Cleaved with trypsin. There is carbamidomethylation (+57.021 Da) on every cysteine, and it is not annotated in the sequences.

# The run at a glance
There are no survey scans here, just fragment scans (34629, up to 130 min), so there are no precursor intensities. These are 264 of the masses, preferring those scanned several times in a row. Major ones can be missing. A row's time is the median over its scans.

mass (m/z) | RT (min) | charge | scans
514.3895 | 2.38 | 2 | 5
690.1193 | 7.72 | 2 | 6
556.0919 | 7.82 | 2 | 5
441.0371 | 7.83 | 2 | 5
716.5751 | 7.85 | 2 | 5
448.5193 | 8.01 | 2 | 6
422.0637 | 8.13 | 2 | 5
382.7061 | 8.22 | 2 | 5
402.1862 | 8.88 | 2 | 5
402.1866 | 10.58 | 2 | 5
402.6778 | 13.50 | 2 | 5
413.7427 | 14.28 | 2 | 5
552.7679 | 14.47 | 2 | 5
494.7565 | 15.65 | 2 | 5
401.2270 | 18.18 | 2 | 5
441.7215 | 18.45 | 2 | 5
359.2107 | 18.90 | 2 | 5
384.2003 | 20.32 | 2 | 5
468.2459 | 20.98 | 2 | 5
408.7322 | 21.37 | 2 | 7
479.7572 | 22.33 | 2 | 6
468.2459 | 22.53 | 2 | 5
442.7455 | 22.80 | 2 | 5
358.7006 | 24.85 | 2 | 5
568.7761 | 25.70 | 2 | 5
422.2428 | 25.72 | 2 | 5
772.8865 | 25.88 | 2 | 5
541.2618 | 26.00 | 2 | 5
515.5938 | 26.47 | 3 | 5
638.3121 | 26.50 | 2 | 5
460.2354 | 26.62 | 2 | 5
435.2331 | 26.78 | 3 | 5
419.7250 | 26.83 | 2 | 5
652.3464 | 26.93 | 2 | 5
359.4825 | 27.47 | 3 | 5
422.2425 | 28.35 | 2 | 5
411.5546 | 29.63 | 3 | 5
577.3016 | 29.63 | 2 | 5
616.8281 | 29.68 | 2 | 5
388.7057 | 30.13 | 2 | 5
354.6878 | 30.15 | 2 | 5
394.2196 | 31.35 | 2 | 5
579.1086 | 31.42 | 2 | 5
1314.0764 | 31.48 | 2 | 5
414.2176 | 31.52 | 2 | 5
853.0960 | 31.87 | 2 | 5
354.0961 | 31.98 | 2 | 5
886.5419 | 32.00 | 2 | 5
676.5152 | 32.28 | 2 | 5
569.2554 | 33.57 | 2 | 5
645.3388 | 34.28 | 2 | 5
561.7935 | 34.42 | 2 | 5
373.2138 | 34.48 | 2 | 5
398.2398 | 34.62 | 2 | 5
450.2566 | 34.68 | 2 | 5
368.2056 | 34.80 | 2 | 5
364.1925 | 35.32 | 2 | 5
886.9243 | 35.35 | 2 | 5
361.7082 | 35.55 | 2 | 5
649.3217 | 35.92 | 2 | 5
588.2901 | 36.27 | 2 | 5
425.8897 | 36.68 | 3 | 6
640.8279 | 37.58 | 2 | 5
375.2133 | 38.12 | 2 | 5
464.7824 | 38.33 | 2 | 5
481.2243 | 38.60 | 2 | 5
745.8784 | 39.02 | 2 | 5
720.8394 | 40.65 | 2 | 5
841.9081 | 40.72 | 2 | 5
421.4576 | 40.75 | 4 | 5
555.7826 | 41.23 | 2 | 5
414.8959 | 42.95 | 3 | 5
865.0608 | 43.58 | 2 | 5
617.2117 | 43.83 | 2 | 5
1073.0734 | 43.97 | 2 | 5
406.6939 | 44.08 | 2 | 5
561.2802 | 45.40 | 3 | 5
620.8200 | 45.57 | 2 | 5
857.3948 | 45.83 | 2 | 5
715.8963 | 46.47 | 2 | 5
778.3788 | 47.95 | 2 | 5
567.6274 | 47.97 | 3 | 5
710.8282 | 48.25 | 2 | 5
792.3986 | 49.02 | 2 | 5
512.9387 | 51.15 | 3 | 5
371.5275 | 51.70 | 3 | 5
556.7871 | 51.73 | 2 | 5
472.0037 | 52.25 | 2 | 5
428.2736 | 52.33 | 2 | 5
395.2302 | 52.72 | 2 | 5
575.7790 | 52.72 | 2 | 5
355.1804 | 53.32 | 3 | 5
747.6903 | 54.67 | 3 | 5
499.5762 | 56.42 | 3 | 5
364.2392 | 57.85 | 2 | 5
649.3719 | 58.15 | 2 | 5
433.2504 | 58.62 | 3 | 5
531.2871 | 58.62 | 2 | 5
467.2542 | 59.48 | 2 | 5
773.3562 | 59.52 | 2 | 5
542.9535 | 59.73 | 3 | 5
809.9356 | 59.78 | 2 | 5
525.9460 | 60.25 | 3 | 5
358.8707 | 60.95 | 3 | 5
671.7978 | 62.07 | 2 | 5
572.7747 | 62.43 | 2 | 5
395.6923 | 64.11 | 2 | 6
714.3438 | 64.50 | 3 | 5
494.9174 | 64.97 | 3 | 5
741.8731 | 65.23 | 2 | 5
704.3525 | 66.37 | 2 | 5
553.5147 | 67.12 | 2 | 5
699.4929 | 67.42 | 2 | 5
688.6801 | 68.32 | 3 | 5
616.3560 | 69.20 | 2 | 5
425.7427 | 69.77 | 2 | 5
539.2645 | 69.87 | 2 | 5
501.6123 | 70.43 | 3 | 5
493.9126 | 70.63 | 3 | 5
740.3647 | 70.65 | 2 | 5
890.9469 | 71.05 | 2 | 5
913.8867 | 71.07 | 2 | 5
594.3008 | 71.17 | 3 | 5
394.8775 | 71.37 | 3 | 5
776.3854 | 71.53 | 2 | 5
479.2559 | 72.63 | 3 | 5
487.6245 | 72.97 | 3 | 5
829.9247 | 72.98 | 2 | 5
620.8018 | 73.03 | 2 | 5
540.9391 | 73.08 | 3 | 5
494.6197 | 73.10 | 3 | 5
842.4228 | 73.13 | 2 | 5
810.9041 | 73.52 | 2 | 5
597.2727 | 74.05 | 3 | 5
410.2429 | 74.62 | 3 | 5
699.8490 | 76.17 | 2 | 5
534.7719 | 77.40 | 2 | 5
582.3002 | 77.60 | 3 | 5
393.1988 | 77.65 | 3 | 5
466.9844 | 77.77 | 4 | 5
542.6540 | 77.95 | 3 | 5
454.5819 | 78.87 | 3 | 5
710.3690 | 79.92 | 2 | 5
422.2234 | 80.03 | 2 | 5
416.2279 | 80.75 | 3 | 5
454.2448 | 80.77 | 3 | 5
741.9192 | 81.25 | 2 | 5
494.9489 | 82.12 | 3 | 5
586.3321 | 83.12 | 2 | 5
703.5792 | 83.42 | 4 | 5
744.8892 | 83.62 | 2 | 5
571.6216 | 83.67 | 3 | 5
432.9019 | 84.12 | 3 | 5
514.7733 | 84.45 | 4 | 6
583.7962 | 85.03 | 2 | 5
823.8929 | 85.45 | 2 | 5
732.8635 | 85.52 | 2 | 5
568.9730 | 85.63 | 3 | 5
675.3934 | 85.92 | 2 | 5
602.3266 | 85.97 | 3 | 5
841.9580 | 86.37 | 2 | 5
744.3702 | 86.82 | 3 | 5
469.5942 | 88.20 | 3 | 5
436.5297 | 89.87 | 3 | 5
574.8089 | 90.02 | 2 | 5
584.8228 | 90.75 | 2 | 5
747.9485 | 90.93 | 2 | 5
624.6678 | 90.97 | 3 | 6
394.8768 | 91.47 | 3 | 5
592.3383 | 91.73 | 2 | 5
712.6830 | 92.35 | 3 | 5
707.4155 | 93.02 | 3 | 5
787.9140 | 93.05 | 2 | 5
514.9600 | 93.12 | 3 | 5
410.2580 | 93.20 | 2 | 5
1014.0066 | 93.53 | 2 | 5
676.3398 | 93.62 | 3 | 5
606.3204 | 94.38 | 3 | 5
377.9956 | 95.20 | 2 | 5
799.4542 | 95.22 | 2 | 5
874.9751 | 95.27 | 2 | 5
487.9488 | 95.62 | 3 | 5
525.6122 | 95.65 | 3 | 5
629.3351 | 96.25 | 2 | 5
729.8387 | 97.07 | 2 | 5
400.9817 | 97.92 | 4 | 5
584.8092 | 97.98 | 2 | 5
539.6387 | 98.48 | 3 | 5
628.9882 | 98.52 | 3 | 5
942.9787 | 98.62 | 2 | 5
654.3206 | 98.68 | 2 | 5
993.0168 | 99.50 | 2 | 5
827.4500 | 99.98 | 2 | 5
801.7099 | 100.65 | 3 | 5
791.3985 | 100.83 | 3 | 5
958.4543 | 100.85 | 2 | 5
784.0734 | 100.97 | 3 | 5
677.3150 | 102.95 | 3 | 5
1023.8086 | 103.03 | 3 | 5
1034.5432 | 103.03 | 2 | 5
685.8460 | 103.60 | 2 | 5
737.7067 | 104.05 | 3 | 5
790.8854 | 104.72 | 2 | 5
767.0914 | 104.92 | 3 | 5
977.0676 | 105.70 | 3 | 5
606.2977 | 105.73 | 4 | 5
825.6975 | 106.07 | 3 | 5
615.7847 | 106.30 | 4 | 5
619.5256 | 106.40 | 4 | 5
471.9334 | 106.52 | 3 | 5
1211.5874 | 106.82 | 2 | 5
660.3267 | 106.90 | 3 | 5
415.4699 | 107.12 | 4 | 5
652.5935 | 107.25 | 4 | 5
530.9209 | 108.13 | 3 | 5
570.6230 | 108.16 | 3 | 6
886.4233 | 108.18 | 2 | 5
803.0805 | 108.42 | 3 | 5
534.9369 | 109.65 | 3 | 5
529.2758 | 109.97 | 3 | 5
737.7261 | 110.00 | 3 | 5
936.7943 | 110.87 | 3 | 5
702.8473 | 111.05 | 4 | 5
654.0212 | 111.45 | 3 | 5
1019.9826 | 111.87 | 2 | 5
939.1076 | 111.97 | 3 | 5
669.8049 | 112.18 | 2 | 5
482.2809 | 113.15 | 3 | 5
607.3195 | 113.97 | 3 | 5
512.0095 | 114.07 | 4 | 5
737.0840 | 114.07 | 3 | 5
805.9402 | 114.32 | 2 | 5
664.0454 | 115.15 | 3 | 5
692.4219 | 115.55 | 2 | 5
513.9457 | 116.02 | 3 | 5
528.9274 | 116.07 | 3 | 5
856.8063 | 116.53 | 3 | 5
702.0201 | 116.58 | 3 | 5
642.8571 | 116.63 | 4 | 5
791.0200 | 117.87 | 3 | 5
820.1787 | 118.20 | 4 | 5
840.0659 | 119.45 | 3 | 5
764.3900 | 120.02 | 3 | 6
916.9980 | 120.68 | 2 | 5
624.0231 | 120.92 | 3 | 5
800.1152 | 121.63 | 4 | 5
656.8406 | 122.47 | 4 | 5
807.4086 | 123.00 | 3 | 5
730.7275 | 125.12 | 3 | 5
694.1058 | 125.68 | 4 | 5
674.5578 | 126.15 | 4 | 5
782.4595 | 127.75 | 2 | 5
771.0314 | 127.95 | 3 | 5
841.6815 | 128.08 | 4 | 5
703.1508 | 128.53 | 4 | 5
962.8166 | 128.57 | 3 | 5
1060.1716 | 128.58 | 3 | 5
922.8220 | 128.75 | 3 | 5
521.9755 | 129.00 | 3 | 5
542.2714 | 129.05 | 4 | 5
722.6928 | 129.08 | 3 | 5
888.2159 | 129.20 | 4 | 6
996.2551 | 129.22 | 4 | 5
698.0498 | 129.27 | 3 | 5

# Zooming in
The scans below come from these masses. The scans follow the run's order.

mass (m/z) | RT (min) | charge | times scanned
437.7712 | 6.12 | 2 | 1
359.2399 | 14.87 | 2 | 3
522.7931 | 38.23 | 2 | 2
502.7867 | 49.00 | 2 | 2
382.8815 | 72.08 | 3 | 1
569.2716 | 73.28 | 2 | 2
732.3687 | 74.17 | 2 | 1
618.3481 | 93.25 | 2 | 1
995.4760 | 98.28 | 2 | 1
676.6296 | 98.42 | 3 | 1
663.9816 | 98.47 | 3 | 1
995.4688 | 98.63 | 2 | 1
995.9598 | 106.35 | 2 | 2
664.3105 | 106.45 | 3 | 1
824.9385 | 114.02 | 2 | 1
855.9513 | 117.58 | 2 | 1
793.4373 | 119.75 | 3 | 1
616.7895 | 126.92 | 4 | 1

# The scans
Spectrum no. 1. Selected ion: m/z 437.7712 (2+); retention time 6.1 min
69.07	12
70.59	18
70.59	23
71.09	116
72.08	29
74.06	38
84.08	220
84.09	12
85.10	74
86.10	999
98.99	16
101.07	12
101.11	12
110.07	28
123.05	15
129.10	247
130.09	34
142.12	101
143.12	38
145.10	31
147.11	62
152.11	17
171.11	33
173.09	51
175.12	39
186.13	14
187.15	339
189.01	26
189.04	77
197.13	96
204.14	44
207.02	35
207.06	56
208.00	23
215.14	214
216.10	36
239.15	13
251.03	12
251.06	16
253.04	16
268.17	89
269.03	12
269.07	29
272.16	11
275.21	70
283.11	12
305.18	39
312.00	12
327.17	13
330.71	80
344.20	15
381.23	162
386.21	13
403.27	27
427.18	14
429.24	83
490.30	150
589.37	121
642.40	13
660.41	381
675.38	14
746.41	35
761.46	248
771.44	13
Likeliest peptide: ITAVSQKK
Posterior probability: 0.99
Matched peaks:
m/z 147.11: y1
m/z 275.21: y2
m/z 403.27: y3
m/z 490.30: y4
m/z 589.37: y5
m/z 660.41: y6
m/z 330.71: y6++
m/z 761.46: y7
m/z 381.23: y7++
m/z 215.14: b2
m/z 129.10: y1-H2O
m/z 130.09: y1-NH3
m/z 642.40: y6-H2O
m/z 197.13: b2-H2O
m/z 268.17: b3-H2O
m/z 187.15: a2
m/z 143.12: internal AV-CO
m/z 145.10: internal TA-CO
m/z 171.11: internal AV
m/z 173.09: internal TA
m/z 216.10: internal SQ
m/z 272.16: internal TAV
m/z 344.20: internal SQK
m/z 386.21: internal AVSQ
m/z 72.08: V immonium
m/z 74.06: T immonium
m/z 84.08: K-NH3 immonium
m/z 86.10: L/I immonium
m/z 101.07: Q immonium
m/z 101.11: K immonium

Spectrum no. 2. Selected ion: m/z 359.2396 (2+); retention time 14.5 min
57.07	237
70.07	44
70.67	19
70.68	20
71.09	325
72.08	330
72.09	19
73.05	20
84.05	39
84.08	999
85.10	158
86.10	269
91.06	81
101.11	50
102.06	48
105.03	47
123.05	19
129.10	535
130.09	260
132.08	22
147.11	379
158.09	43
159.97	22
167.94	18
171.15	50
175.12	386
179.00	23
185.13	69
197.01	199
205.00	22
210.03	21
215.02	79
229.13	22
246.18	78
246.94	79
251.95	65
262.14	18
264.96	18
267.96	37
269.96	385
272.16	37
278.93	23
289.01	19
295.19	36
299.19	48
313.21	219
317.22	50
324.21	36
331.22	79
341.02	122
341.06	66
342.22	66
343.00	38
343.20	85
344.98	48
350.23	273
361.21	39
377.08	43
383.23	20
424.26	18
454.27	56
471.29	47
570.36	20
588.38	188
Likeliest peptide: no peptide assigned

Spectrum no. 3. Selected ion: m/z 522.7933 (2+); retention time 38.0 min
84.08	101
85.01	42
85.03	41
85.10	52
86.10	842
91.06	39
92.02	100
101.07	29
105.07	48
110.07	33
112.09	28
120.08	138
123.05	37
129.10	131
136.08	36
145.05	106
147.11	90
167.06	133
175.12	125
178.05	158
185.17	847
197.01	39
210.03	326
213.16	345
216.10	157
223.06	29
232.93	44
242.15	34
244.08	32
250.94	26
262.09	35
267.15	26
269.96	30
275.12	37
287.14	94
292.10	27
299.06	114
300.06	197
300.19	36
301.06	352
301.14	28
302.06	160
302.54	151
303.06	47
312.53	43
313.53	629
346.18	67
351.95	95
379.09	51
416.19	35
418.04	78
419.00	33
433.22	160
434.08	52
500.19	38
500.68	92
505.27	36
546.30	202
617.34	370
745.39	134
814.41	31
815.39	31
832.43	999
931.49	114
Likeliest peptide: IVSQALSGNR
Posterior probability: 0.99
Matched peaks:
m/z 175.12: y1
m/z 346.18: y3
m/z 433.22: y4
m/z 546.30: y5
m/z 617.34: y6
m/z 745.39: y7
m/z 832.43: y8
m/z 931.49: y9
m/z 213.16: b2
m/z 300.19: b3
m/z 416.19: y4-NH3
m/z 814.41: y8-H2O
m/z 815.39: y8-NH3
m/z 185.17: a2
m/z 216.10: internal SQ
m/z 287.14: internal SQA
m/z 86.10: L/I immonium
m/z 101.07: Q immonium
m/z 112.09: R-NH3 immonium

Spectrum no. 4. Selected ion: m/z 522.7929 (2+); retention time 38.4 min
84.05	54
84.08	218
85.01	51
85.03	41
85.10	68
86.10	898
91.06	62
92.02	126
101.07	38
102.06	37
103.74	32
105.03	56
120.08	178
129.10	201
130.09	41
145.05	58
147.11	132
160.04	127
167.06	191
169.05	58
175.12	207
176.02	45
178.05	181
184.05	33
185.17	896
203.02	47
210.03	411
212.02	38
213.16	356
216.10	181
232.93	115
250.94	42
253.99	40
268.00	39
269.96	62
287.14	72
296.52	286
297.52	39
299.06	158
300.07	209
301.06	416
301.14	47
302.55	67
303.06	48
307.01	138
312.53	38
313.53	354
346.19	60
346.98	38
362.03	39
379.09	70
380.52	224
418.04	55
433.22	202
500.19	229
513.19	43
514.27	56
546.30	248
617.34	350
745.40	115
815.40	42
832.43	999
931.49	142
The same precursor as scan 3 and at about the same time. Recurring here: that scan's y1, y3, y4, y5, y6, y7, y8 and y9.
Likeliest peptide: IVSQALSGNR
Posterior probability: 0.99
Matched peaks:
m/z 175.12: y1
m/z 346.19: y3
m/z 433.22: y4
m/z 546.30: y5
m/z 617.34: y6
m/z 745.40: y7
m/z 832.43: y8
m/z 931.49: y9
m/z 213.16: b2
m/z 815.40: y8-NH3
m/z 185.17: a2
m/z 216.10: internal SQ
m/z 287.14: internal SQA
m/z 84.05: Q-NH3 immonium
m/z 86.10: L/I immonium
m/z 101.07: Q immonium

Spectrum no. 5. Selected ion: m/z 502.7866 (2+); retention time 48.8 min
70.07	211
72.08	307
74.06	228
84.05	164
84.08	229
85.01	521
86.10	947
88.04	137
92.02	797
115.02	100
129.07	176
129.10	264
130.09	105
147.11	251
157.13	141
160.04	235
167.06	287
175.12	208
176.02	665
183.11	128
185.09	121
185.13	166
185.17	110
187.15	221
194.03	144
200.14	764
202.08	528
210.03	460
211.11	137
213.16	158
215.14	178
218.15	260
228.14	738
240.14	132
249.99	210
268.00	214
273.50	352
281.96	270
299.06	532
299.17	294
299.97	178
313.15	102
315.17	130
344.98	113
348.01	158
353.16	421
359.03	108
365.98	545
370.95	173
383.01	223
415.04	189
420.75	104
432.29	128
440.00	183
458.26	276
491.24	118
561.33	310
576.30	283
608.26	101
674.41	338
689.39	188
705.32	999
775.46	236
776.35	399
Likeliest peptide: AGTTIETLAK
Posterior probability: 0.99
Matched peaks:
m/z 147.11: y1
m/z 218.15: y2
m/z 432.29: y4
m/z 561.33: y5
m/z 674.41: y6
m/z 775.46: y7
m/z 129.07: b2
m/z 129.10: y1-H2O
m/z 130.09: y1-NH3
m/z 200.14: y2-H2O
m/z 458.26: y9-H2O++
m/z 313.15: b4-H2O
m/z 74.06: T immonium
m/z 84.05: E-H2O immonium
m/z 84.08: K-NH3 immonium
m/z 86.10: L/I immonium

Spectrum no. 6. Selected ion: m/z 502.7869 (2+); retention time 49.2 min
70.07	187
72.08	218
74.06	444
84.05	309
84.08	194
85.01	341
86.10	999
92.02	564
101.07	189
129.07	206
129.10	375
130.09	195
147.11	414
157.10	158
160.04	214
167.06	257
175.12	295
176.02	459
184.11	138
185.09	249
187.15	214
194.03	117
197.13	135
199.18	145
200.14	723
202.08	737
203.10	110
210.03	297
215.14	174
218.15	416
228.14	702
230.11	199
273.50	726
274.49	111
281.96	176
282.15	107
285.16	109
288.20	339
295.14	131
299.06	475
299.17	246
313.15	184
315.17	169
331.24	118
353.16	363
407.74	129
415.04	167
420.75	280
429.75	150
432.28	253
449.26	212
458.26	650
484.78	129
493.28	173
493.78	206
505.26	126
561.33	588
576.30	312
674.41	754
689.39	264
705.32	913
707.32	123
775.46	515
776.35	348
Same precursor as scan 5 and at about the same time. Recurring here: scan 5's b2, y1, y2, y4, y5, y6 and y7.
Likeliest peptide: AGTTIETLAK
Posterior probability: 0.99
Matched peaks:
m/z 147.11: y1
m/z 218.15: y2
m/z 331.24: y3
m/z 432.28: y4
m/z 561.33: y5
m/z 674.41: y6
m/z 775.46: y7
m/z 129.07: b2
m/z 230.11: b3
m/z 129.10: y1-H2O
m/z 130.09: y1-NH3
m/z 200.14: y2-H2O
m/z 429.75: y8-H2O++
m/z 458.26: y9-H2O++
m/z 313.15: b4-H2O
m/z 101.07: a2
m/z 493.78: parent-H2O++
m/z 74.06: T immonium
m/z 84.05: E-H2O immonium
m/z 84.08: K-NH3 immonium
m/z 86.10: L/I immonium

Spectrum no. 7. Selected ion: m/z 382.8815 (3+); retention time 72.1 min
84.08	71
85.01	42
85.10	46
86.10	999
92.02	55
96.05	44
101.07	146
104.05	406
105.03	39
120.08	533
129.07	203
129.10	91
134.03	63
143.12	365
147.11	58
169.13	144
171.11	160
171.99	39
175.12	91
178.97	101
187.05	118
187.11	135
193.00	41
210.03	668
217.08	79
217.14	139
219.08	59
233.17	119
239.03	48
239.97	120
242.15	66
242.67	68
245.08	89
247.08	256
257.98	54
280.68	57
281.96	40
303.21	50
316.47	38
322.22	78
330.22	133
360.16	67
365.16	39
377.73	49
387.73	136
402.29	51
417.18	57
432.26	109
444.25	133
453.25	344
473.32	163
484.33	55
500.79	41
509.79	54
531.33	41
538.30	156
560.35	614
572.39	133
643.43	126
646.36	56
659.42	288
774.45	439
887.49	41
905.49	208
Likeliest peptide: AGLMDVSGLRK
Posterior probability: 0.99
Matched peaks:
m/z 147.11: y1
m/z 303.21: y2
m/z 473.32: y4
m/z 560.35: y5
m/z 280.68: y5++
m/z 659.42: y6
m/z 330.22: y6++
m/z 774.45: y7
m/z 387.73: y7++
m/z 905.49: y8
m/z 453.25: y8++
m/z 509.79: y9++
m/z 538.30: y10++
m/z 129.07: b2
m/z 242.15: b3
m/z 129.10: y1-H2O
m/z 500.79: y9-H2O++
m/z 101.07: a2
m/z 143.12: internal GL-CO
m/z 171.11: internal GL
m/z 187.11: internal VS
m/z 219.08: internal MD-CO
m/z 247.08: internal MD
m/z 360.16: internal LMD
m/z 417.18: internal GLMD
m/z 84.08: K-NH3 immonium
m/z 86.10: L/I immonium
m/z 104.05: M immonium

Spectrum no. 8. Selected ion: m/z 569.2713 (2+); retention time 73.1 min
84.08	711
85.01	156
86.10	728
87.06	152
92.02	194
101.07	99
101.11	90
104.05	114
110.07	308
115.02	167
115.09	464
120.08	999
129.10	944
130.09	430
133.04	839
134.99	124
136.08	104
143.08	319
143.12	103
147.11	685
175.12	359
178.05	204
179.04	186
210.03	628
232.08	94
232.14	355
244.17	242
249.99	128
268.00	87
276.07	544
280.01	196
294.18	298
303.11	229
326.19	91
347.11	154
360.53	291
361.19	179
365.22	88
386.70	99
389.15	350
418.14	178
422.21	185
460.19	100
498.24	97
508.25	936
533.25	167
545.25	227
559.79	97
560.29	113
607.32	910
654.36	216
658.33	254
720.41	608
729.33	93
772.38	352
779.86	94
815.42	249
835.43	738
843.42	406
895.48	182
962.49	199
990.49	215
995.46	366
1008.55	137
Likeliest peptide: AACDLVFEGR
Posterior probability: 0.99
Matched peaks:
m/z 175.12: y1
m/z 232.14: y2
m/z 361.19: y3
m/z 508.25: y4
m/z 607.32: y5
m/z 720.41: y6
m/z 835.43: y7
m/z 995.46: y8
m/z 498.24: y8++
m/z 143.08: b2
m/z 303.11: b3
m/z 418.14: b4
m/z 115.09: a2
m/z 347.11: internal ACD
m/z 389.15: internal CDL
m/z 460.19: internal ACDL
m/z 86.10: L/I immonium
m/z 120.08: F immonium
m/z 133.04: C(cam) immonium
Another precursor seems to contribute: RMEGAINAFK, charge 2, m/z 568.80; its peaks: y1 147.11, y2 294.18, y3 365.22, b5 545.25, b6 658.33, b7 772.38, b8 843.42, b9 990.49

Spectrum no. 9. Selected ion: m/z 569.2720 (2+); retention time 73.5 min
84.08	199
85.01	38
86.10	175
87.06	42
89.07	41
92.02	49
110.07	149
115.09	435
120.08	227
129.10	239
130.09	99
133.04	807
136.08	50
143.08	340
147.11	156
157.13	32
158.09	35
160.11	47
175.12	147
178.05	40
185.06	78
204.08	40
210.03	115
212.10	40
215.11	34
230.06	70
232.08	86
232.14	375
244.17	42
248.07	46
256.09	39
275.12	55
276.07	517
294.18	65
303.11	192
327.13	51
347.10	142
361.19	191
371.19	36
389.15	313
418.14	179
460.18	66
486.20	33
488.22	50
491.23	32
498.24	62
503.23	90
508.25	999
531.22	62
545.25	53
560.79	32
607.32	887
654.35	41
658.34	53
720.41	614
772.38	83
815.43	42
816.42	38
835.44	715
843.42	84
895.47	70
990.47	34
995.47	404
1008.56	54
The same precursor as scan 8 and at about the same time. Shared peaks include that scan's y2, y3, y4, y5, y6, y7, y8 and y8++.
Likeliest peptide: AACDLVFEGR
Posterior probability: 0.99
Matched peaks:
m/z 175.12: y1
m/z 232.14: y2
m/z 361.19: y3
m/z 508.25: y4
m/z 607.32: y5
m/z 720.41: y6
m/z 835.44: y7
m/z 995.47: y8
m/z 498.24: y8++
m/z 143.08: b2
m/z 303.11: b3
m/z 418.14: b4
m/z 531.22: b5
m/z 158.09: y1-NH3
m/z 215.11: y2-NH3
m/z 491.23: y4-NH3
m/z 115.09: a2
m/z 275.12: a3
m/z 503.23: a5
m/z 204.08: internal AC-CO
m/z 232.08: internal AC
m/z 248.07: internal CD-CO
m/z 276.07: internal CD
m/z 347.10: internal ACD
m/z 389.15: internal CDL
m/z 488.22: internal CDLV
m/z 86.10: L/I immonium
m/z 120.08: F immonium
m/z 133.04: C(cam) immonium

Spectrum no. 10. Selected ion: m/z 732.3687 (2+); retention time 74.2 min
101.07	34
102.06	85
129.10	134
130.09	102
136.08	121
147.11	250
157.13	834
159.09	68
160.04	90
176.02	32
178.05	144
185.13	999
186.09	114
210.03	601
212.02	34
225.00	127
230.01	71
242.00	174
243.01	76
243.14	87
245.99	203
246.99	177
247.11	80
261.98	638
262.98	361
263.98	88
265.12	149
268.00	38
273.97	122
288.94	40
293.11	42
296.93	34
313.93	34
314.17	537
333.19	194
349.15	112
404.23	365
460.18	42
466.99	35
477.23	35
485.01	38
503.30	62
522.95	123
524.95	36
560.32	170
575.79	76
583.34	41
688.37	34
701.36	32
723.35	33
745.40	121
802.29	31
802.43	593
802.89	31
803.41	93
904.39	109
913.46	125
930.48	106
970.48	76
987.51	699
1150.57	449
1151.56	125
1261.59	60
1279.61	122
Likeliest peptide: ALEYGQGGQGVAWK
Posterior probability: 0.99
Matched peaks:
m/z 147.11: y1
m/z 333.19: y2
m/z 404.23: y3
m/z 503.30: y4
m/z 560.32: y5
m/z 745.40: y7
m/z 802.43: y8
m/z 930.48: y9
m/z 987.51: y10
m/z 1150.57: y11
m/z 575.79: y11++
m/z 1279.61: y12
m/z 185.13: b2
m/z 314.17: b3
m/z 477.23: b4
m/z 129.10: y1-H2O
m/z 130.09: y1-NH3
m/z 913.46: y9-NH3
m/z 970.48: y10-NH3
m/z 1261.59: y12-H2O
m/z 157.13: a2
m/z 186.09: internal GQ
m/z 243.14: internal LE
m/z 265.12: internal EY-CO
m/z 293.11: internal EY
m/z 349.15: internal YGQ
m/z 101.07: Q immonium
m/z 102.06: E immonium
m/z 136.08: Y immonium
m/z 159.09: W immonium

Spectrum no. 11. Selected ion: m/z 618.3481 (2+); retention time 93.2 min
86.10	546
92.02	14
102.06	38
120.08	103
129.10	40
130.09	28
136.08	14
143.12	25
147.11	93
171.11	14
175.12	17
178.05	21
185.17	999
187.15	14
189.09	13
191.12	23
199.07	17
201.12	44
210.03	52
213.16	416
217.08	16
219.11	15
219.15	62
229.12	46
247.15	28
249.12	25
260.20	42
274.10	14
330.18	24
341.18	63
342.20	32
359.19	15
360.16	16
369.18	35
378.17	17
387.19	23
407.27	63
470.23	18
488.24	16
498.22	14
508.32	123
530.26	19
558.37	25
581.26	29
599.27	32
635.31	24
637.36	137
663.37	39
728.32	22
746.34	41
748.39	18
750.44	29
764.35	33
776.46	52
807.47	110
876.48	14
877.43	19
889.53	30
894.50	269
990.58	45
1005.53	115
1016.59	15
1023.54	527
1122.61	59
Likeliest peptide: LVESGIETFIK
Posterior probability: 0.99
Matched peaks:
m/z 147.11: y1
m/z 260.20: y2
m/z 407.27: y3
m/z 508.32: y4
m/z 637.36: y5
m/z 750.44: y6
m/z 807.47: y7
m/z 894.50: y8
m/z 1023.54: y9
m/z 1122.61: y10
m/z 213.16: b2
m/z 342.20: b3
m/z 129.10: y1-H2O
m/z 130.09: y1-NH3
m/z 1005.53: y9-H2O
m/z 185.17: a2
m/z 143.12: internal GI-CO
m/z 171.11: internal GI
m/z 189.09: internal ES-CO
m/z 199.07: internal ES-H2O
m/z 201.12: internal VE-CO
m/z 217.08: internal ES
m/z 229.12: internal VE
m/z 249.12: internal TF
m/z 274.10: internal ESG
m/z 360.16: internal ETF-H2O
m/z 378.17: internal ETF
m/z 387.19: internal ESGI
m/z 86.10: L/I immonium
m/z 102.06: E immonium
m/z 120.08: F immonium

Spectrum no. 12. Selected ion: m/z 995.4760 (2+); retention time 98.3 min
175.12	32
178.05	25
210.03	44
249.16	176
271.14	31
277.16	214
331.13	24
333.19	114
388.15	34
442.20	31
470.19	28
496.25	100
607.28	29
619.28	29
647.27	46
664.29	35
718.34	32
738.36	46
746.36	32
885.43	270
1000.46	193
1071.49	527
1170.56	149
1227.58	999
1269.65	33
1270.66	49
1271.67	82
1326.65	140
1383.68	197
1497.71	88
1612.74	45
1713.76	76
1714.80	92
Likeliest peptide: YLTDNGVGVADFNQYGTR
Posterior probability: 0.90
Matched peaks:
m/z 175.12: y1
m/z 333.19: y3
m/z 496.25: y4
m/z 738.36: y6
m/z 885.43: y7
m/z 1000.46: y8
m/z 1071.49: y9
m/z 1170.56: y10
m/z 1227.58: y11
m/z 1326.65: y12
m/z 1383.68: y13
m/z 1497.71: y14
m/z 1612.74: y15
m/z 1713.76: y16
m/z 277.16: b2
m/z 607.28: b5
m/z 664.29: b6
m/z 1714.80: b16
m/z 647.27: b6-NH3
m/z 249.16: a2
m/z 271.14: internal NGV
m/z 331.13: internal TDN
m/z 388.15: internal TDNG

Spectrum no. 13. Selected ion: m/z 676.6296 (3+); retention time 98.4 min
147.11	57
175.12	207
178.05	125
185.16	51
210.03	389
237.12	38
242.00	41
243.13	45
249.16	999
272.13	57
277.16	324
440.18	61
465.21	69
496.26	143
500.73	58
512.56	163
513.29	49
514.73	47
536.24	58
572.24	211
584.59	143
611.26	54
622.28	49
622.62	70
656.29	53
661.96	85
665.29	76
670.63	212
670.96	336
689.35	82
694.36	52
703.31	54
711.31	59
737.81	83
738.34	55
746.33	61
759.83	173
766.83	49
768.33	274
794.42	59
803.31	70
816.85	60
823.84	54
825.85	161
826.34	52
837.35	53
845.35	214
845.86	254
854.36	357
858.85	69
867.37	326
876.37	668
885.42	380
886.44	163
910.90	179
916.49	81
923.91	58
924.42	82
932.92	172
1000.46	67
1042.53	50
Likeliest peptide: no reliable match

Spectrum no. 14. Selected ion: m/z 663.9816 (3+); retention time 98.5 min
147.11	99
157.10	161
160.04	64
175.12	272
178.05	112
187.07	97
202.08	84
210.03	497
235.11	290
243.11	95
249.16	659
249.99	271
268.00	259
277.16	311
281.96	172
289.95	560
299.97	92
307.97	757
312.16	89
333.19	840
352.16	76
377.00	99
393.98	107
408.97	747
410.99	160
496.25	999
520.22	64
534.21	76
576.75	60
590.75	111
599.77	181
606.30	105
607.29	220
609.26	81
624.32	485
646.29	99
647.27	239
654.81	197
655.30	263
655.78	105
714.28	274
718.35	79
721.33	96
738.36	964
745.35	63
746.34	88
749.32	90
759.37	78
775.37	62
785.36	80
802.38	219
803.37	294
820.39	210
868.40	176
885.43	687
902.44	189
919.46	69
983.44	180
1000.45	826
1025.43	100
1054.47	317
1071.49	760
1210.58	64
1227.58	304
Same neutral mass as scan 12, in a different charge state and at about the same time. The peaks in common include that scan's y1, y3, y4, y6, y7, y8, y9 and y11.
Likeliest peptide: YLTDNGVGVADFNQYGTR
Posterior probability: 0.99
Matched peaks:
m/z 175.12: y1
m/z 333.19: y3
m/z 496.25: y4
m/z 624.32: y5
m/z 738.36: y6
m/z 885.43: y7
m/z 1000.45: y8
m/z 1071.49: y9
m/z 1227.58: y11
m/z 277.16: b2
m/z 820.39: b8
m/z 919.46: b9
m/z 606.30: y5-H2O
m/z 607.29: y5-NH3
m/z 721.33: y6-NH3
m/z 868.40: y7-NH3
m/z 1054.47: y9-NH3
m/z 646.29: b6-H2O
m/z 647.27: b6-NH3
m/z 745.35: b7-H2O
m/z 746.34: b7-NH3
m/z 802.38: b8-H2O
m/z 803.37: b8-NH3
m/z 249.16: a2
m/z 157.10: internal GV
m/z 187.07: internal AD
m/z 243.11: internal NQ

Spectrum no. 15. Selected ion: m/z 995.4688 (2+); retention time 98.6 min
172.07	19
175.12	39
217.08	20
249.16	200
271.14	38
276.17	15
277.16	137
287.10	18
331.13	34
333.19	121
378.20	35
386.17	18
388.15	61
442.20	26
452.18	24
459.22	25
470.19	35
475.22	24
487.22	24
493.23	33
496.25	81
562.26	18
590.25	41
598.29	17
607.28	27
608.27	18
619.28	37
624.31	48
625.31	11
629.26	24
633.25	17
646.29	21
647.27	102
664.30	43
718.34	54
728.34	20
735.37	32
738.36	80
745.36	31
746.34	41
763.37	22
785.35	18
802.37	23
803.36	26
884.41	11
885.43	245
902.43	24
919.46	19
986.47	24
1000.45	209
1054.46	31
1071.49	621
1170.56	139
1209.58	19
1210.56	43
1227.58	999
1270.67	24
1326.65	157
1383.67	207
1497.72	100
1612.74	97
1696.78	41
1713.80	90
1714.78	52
Same neutral mass as scan 14, in a different charge state and at about the same time. Recurring here: that scan's y3, y4, y5, y6, y7, y8, y9 and y11.
Likeliest peptide: YLTDNGVGVADFNQYGTR
Posterior probability: 0.99
Matched peaks:
m/z 175.12: y1
m/z 276.17: y2
m/z 333.19: y3
m/z 496.25: y4
m/z 624.31: y5
m/z 738.36: y6
m/z 885.43: y7
m/z 1000.45: y8
m/z 1071.49: y9
m/z 1170.56: y10
m/z 1227.58: y11
m/z 1326.65: y12
m/z 1383.67: y13
m/z 1497.72: y14
m/z 1612.74: y15
m/z 1713.80: y16
m/z 277.16: b2
m/z 378.20: b3
m/z 493.23: b4
m/z 664.30: b6
m/z 763.37: b7
m/z 919.46: b9
m/z 1714.78: b16
m/z 1054.46: y9-NH3
m/z 1209.58: y11-H2O
m/z 1210.56: y11-NH3
m/z 475.22: b4-H2O
m/z 590.25: b5-NH3
m/z 646.29: b6-H2O
m/z 647.27: b6-NH3
m/z 745.36: b7-H2O
m/z 746.34: b7-NH3
m/z 802.37: b8-H2O
m/z 803.36: b8-NH3
m/z 902.43: b9-NH3
m/z 1696.78: b16-H2O
m/z 249.16: a2
m/z 735.37: a7
m/z 986.47: parent-H2O++
m/z 172.07: internal NG
m/z 217.08: internal TD
m/z 271.14: internal NGV
m/z 287.10: internal DNG
m/z 331.13: internal TDN
m/z 386.17: internal DNGV
m/z 388.15: internal TDNG

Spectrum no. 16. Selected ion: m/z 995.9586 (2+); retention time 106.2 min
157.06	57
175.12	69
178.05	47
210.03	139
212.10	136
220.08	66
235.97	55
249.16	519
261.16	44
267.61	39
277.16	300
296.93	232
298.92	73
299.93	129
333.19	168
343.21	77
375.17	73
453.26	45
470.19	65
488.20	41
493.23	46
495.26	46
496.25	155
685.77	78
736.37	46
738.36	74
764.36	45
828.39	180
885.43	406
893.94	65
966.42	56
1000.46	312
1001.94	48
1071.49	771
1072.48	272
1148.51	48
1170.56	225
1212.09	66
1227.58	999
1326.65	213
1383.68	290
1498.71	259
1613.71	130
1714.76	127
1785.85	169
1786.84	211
Against scan 12, this peptide measures about 0.97 Da heavier. The peaks in common include scan 12's y6, y7, y8, y9, y10, y11, y12 and y13. Shifted by that mass: scan 12's y15 to 1613.71, y16 to 1714.76.
Likeliest peptide: YLTDN[+0.9840]GVGVADFNQYGTR
Posterior probability: 0.99
Matched peaks:
m/z 175.12: y1
m/z 333.19: y3
m/z 496.25: y4
m/z 738.36: y6
m/z 885.43: y7
m/z 1000.46: y8
m/z 1071.49: y9
m/z 1170.56: y10
m/z 1227.58: y11
m/z 1326.65: y12
m/z 1383.68: y13
m/z 1498.71: y14
m/z 1613.71: y15
m/z 1714.76: y16
m/z 277.16: b2
m/z 493.23: b4
m/z 764.36: b7
m/z 249.16: a2

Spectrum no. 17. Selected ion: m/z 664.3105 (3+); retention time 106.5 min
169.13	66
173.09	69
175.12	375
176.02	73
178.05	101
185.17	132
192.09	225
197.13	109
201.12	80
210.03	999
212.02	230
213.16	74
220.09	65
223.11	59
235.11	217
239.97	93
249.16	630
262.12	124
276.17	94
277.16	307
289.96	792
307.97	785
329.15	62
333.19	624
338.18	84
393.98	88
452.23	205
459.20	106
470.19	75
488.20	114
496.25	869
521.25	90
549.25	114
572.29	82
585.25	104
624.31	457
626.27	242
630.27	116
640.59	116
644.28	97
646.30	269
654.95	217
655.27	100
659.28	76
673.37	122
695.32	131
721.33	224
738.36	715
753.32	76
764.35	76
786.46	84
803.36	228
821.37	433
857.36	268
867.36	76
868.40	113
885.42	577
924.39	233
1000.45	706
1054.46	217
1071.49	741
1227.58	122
The same neutral mass as scan 16, at another charge and at about the same time. Recurring here: scan 16's y1, y3, y4, y6, y7, y8, y9 and y11.
Likeliest peptide: YLTDN[+0.9840]GVGVADFNQYGTR
Posterior probability: 0.90
Matched peaks:
m/z 175.12: y1
m/z 276.17: y2
m/z 333.19: y3
m/z 496.25: y4
m/z 624.31: y5
m/z 738.36: y6
m/z 885.42: y7
m/z 1000.45: y8
m/z 1071.49: y9
m/z 1227.58: y11
m/z 277.16: b2
m/z 764.35: b7
m/z 821.37: b8
m/z 721.33: y6-NH3
m/z 868.40: y7-NH3
m/z 1054.46: y9-NH3
m/z 803.36: b8-H2O
m/z 249.16: a2
m/z 262.12: internal FN
m/z 329.15: internal N[+0.9840]GVG

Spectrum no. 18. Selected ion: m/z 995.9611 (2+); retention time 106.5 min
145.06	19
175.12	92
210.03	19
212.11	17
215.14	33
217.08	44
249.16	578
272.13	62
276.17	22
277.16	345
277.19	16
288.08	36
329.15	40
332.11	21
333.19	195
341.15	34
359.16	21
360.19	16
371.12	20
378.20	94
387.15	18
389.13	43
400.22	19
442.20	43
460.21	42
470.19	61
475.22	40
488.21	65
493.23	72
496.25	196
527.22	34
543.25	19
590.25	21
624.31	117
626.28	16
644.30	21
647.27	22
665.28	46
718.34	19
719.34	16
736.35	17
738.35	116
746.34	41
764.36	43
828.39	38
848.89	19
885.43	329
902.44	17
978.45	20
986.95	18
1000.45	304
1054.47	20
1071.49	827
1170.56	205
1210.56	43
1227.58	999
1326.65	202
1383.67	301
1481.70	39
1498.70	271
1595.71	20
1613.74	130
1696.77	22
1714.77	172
Same neutral mass as scan 17, at another charge and at about the same time. The peaks in common include scan 17's y3, y4, y5, y6, y7, y8, y9 and y11.
Likeliest peptide: YLTDN[+0.9840]GVGVADFNQYGTR
Posterior probability: 0.99
Matched peaks:
m/z 175.12: y1
m/z 276.17: y2
m/z 333.19: y3
m/z 496.25: y4
m/z 624.31: y5
m/z 738.35: y6
m/z 885.43: y7
m/z 1000.45: y8
m/z 1071.49: y9
m/z 1170.56: y10
m/z 1227.58: y11
m/z 1326.65: y12
m/z 1383.67: y13
m/z 1498.70: y14
m/z 1613.74: y15
m/z 1714.77: y16
m/z 277.16: b2
m/z 378.20: b3
m/z 493.23: b4
m/z 665.28: b6
m/z 1054.47: y9-NH3
m/z 1210.56: y11-NH3
m/z 1595.71: y15-H2O
m/z 1696.77: y16-H2O
m/z 848.89: y16-H2O++
m/z 360.19: b3-H2O
m/z 475.22: b4-H2O
m/z 590.25: b5-H2O
m/z 647.27: b6-H2O
m/z 746.34: b7-H2O
m/z 249.16: a2
m/z 215.14: internal LT
m/z 217.08: internal TD
m/z 272.13: internal N[+0.9840]GV
m/z 288.08: internal DN[+0.9840]G
m/z 329.15: internal N[+0.9840]GVG
m/z 332.11: internal TDN[+0.9840]
m/z 387.15: internal DN[+0.9840]GV
m/z 389.13: internal TDN[+0.9840]G

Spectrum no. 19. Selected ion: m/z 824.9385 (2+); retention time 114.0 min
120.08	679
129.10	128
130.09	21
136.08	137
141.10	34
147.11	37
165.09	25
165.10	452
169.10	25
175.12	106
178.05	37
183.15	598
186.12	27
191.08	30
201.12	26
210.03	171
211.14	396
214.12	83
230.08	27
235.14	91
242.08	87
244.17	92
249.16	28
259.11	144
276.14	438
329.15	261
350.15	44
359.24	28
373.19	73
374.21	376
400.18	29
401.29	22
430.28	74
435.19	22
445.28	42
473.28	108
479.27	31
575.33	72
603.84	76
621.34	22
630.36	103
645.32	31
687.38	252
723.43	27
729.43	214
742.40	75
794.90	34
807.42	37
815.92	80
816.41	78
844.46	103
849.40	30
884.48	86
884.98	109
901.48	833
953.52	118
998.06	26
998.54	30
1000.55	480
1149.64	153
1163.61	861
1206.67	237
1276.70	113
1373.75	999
Likeliest peptide: FQPIYVGDVAEAIAR
Posterior probability: 0.99
Matched peaks:
m/z 175.12: y1
m/z 359.24: y3
m/z 430.28: y4
m/z 630.36: y6
m/z 729.43: y7
m/z 844.46: y8
m/z 901.48: y9
m/z 1000.55: y10
m/z 1163.61: y11
m/z 1276.70: y12
m/z 1373.75: y13
m/z 687.38: y13++
m/z 276.14: b2
m/z 373.19: b3
m/z 742.40: y14-H2O++
m/z 259.11: b2-NH3
m/z 183.15: internal PI-CO
m/z 211.14: internal PI
m/z 374.21: internal PIY
m/z 435.19: internal YVGD
m/z 473.28: internal PIYV
m/z 645.32: internal PIYVGD
m/z 120.08: F immonium
m/z 136.08: Y immonium

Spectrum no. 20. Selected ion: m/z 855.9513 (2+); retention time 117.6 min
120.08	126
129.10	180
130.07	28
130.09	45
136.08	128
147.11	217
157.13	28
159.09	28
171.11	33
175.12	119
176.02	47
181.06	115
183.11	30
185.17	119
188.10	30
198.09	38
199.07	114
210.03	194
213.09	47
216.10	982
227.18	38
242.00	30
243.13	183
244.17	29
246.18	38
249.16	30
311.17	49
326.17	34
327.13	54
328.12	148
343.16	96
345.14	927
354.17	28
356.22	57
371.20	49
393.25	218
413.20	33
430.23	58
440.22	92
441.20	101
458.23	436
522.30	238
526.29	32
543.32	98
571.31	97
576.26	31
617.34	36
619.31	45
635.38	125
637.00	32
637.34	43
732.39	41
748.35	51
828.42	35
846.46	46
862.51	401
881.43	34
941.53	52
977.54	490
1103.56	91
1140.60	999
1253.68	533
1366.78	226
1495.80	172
Likeliest peptide: SQELLYDGGLIEFVK
Posterior probability: 0.99
Matched peaks:
m/z 147.11: y1
m/z 246.18: y2
m/z 393.25: y3
m/z 522.30: y4
m/z 635.38: y5
m/z 862.51: y8
m/z 977.54: y9
m/z 1140.60: y10
m/z 1253.68: y11
m/z 1366.78: y12
m/z 1495.80: y13
m/z 216.10: b2
m/z 345.14: b3
m/z 458.23: b4
m/z 571.31: b5
m/z 129.10: y1-H2O
m/z 130.09: y1-NH3
m/z 198.09: b2-H2O
m/z 199.07: b2-NH3
m/z 327.13: b3-H2O
m/z 328.12: b3-NH3
m/z 440.22: b4-H2O
m/z 441.20: b4-NH3
m/z 188.10: a2
m/z 430.23: a4
m/z 543.32: a5
m/z 171.11: internal GL
m/z 227.18: internal LL
m/z 243.13: internal EL
m/z 343.16: internal DGGL
m/z 356.22: internal ELL
m/z 371.20: internal QEL
m/z 120.08: F immonium
m/z 136.08: Y immonium

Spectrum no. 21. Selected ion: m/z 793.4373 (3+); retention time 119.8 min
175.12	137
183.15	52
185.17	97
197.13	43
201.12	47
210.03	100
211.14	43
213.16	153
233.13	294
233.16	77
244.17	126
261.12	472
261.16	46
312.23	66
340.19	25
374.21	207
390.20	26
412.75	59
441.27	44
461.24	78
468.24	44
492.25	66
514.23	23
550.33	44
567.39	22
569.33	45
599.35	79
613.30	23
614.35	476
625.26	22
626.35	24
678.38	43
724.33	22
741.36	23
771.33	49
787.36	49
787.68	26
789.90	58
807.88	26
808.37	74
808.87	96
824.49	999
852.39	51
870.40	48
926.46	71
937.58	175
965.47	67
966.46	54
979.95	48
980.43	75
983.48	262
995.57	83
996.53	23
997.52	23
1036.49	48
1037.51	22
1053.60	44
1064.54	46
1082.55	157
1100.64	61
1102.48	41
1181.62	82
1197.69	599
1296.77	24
Likeliest peptide: VIVEQGN[+0.9840]GQGVVPYLPLPELQK
Posterior probability: 0.95
Matched peaks:
m/z 614.35: y5
m/z 824.49: y7
m/z 412.75: y7++
m/z 937.58: y8
m/z 1100.64: y9
m/z 1197.69: y10
m/z 599.35: y10++
m/z 1296.77: y11
m/z 213.16: b2
m/z 312.23: b3
m/z 441.27: b4
m/z 569.33: b5
m/z 626.35: b6
m/z 926.46: b9
m/z 983.48: b10
m/z 1082.55: b11
m/z 1181.62: b12
m/z 965.47: b10-H2O
m/z 966.46: b10-NH3
m/z 1064.54: b11-H2O
m/z 185.17: a2
m/z 183.15: internal LP-CO
m/z 197.13: internal VP
m/z 211.14: internal LP
m/z 233.13: internal PY-CO
m/z 261.12: internal PY
m/z 340.19: internal LPE
m/z 374.21: internal PYL
m/z 468.24: internal PELQ
m/z 550.33: internal PLPEL
m/z 678.38: internal PLPELQ

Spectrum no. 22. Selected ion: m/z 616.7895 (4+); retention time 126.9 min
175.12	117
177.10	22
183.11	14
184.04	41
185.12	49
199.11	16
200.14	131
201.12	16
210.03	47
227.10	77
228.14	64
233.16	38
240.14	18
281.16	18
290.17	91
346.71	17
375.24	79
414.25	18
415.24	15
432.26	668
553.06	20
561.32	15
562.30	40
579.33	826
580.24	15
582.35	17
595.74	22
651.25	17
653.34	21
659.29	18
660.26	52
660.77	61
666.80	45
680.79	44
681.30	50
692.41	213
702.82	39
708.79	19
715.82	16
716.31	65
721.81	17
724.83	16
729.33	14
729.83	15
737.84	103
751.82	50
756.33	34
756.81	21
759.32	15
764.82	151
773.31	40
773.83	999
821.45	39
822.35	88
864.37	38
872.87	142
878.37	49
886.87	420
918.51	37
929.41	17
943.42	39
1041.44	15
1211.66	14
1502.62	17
Likeliest peptide: HM[+15.9949]DQDGGVARFSLPEDGGFGTVR
Posterior probability: 0.60
Matched peaks:
m/z 175.12: y1
m/z 375.24: y3
m/z 432.26: y4
m/z 579.33: y5
m/z 290.17: y5++
m/z 659.29: b12++
m/z 943.42: b18++
m/z 414.25: y4-H2O
m/z 415.24: y4-NH3
m/z 562.30: y5-NH3
m/z 281.16: y5-H2O++
m/z 228.14: internal GVA

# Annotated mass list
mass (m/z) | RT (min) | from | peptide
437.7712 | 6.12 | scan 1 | ITAVSQKK
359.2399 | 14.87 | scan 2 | no label
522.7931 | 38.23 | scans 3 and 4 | IVSQALSGNR
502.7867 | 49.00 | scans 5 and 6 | AGTTIETLAK
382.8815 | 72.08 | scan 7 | AGLMDVSGLRK
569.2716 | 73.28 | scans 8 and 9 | AACDLVFEGR
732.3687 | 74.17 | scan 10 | ALEYGQGGQGVAWK
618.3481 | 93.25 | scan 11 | LVESGIETFIK
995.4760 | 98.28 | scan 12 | YLTDNGVGVADFNQYGTR
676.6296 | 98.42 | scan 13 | no label
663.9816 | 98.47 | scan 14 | YLTDNGVGVADFNQYGTR
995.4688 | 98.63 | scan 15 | YLTDNGVGVADFNQYGTR
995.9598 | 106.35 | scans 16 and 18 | YLTDN[+0.9840]GVGVADFNQYGTR
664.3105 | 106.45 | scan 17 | YLTDN[+0.9840]GVGVADFNQYGTR
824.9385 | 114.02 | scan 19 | FQPIYVGDVAEAIAR
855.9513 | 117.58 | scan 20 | SQELLYDGGLIEFVK
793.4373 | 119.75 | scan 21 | VIVEQGN[+0.9840]GQGVVPYLPLPELQK
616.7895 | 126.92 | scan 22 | HM[+15.9949]DQDGGVARFSLPEDGGFGTVR (uncertain)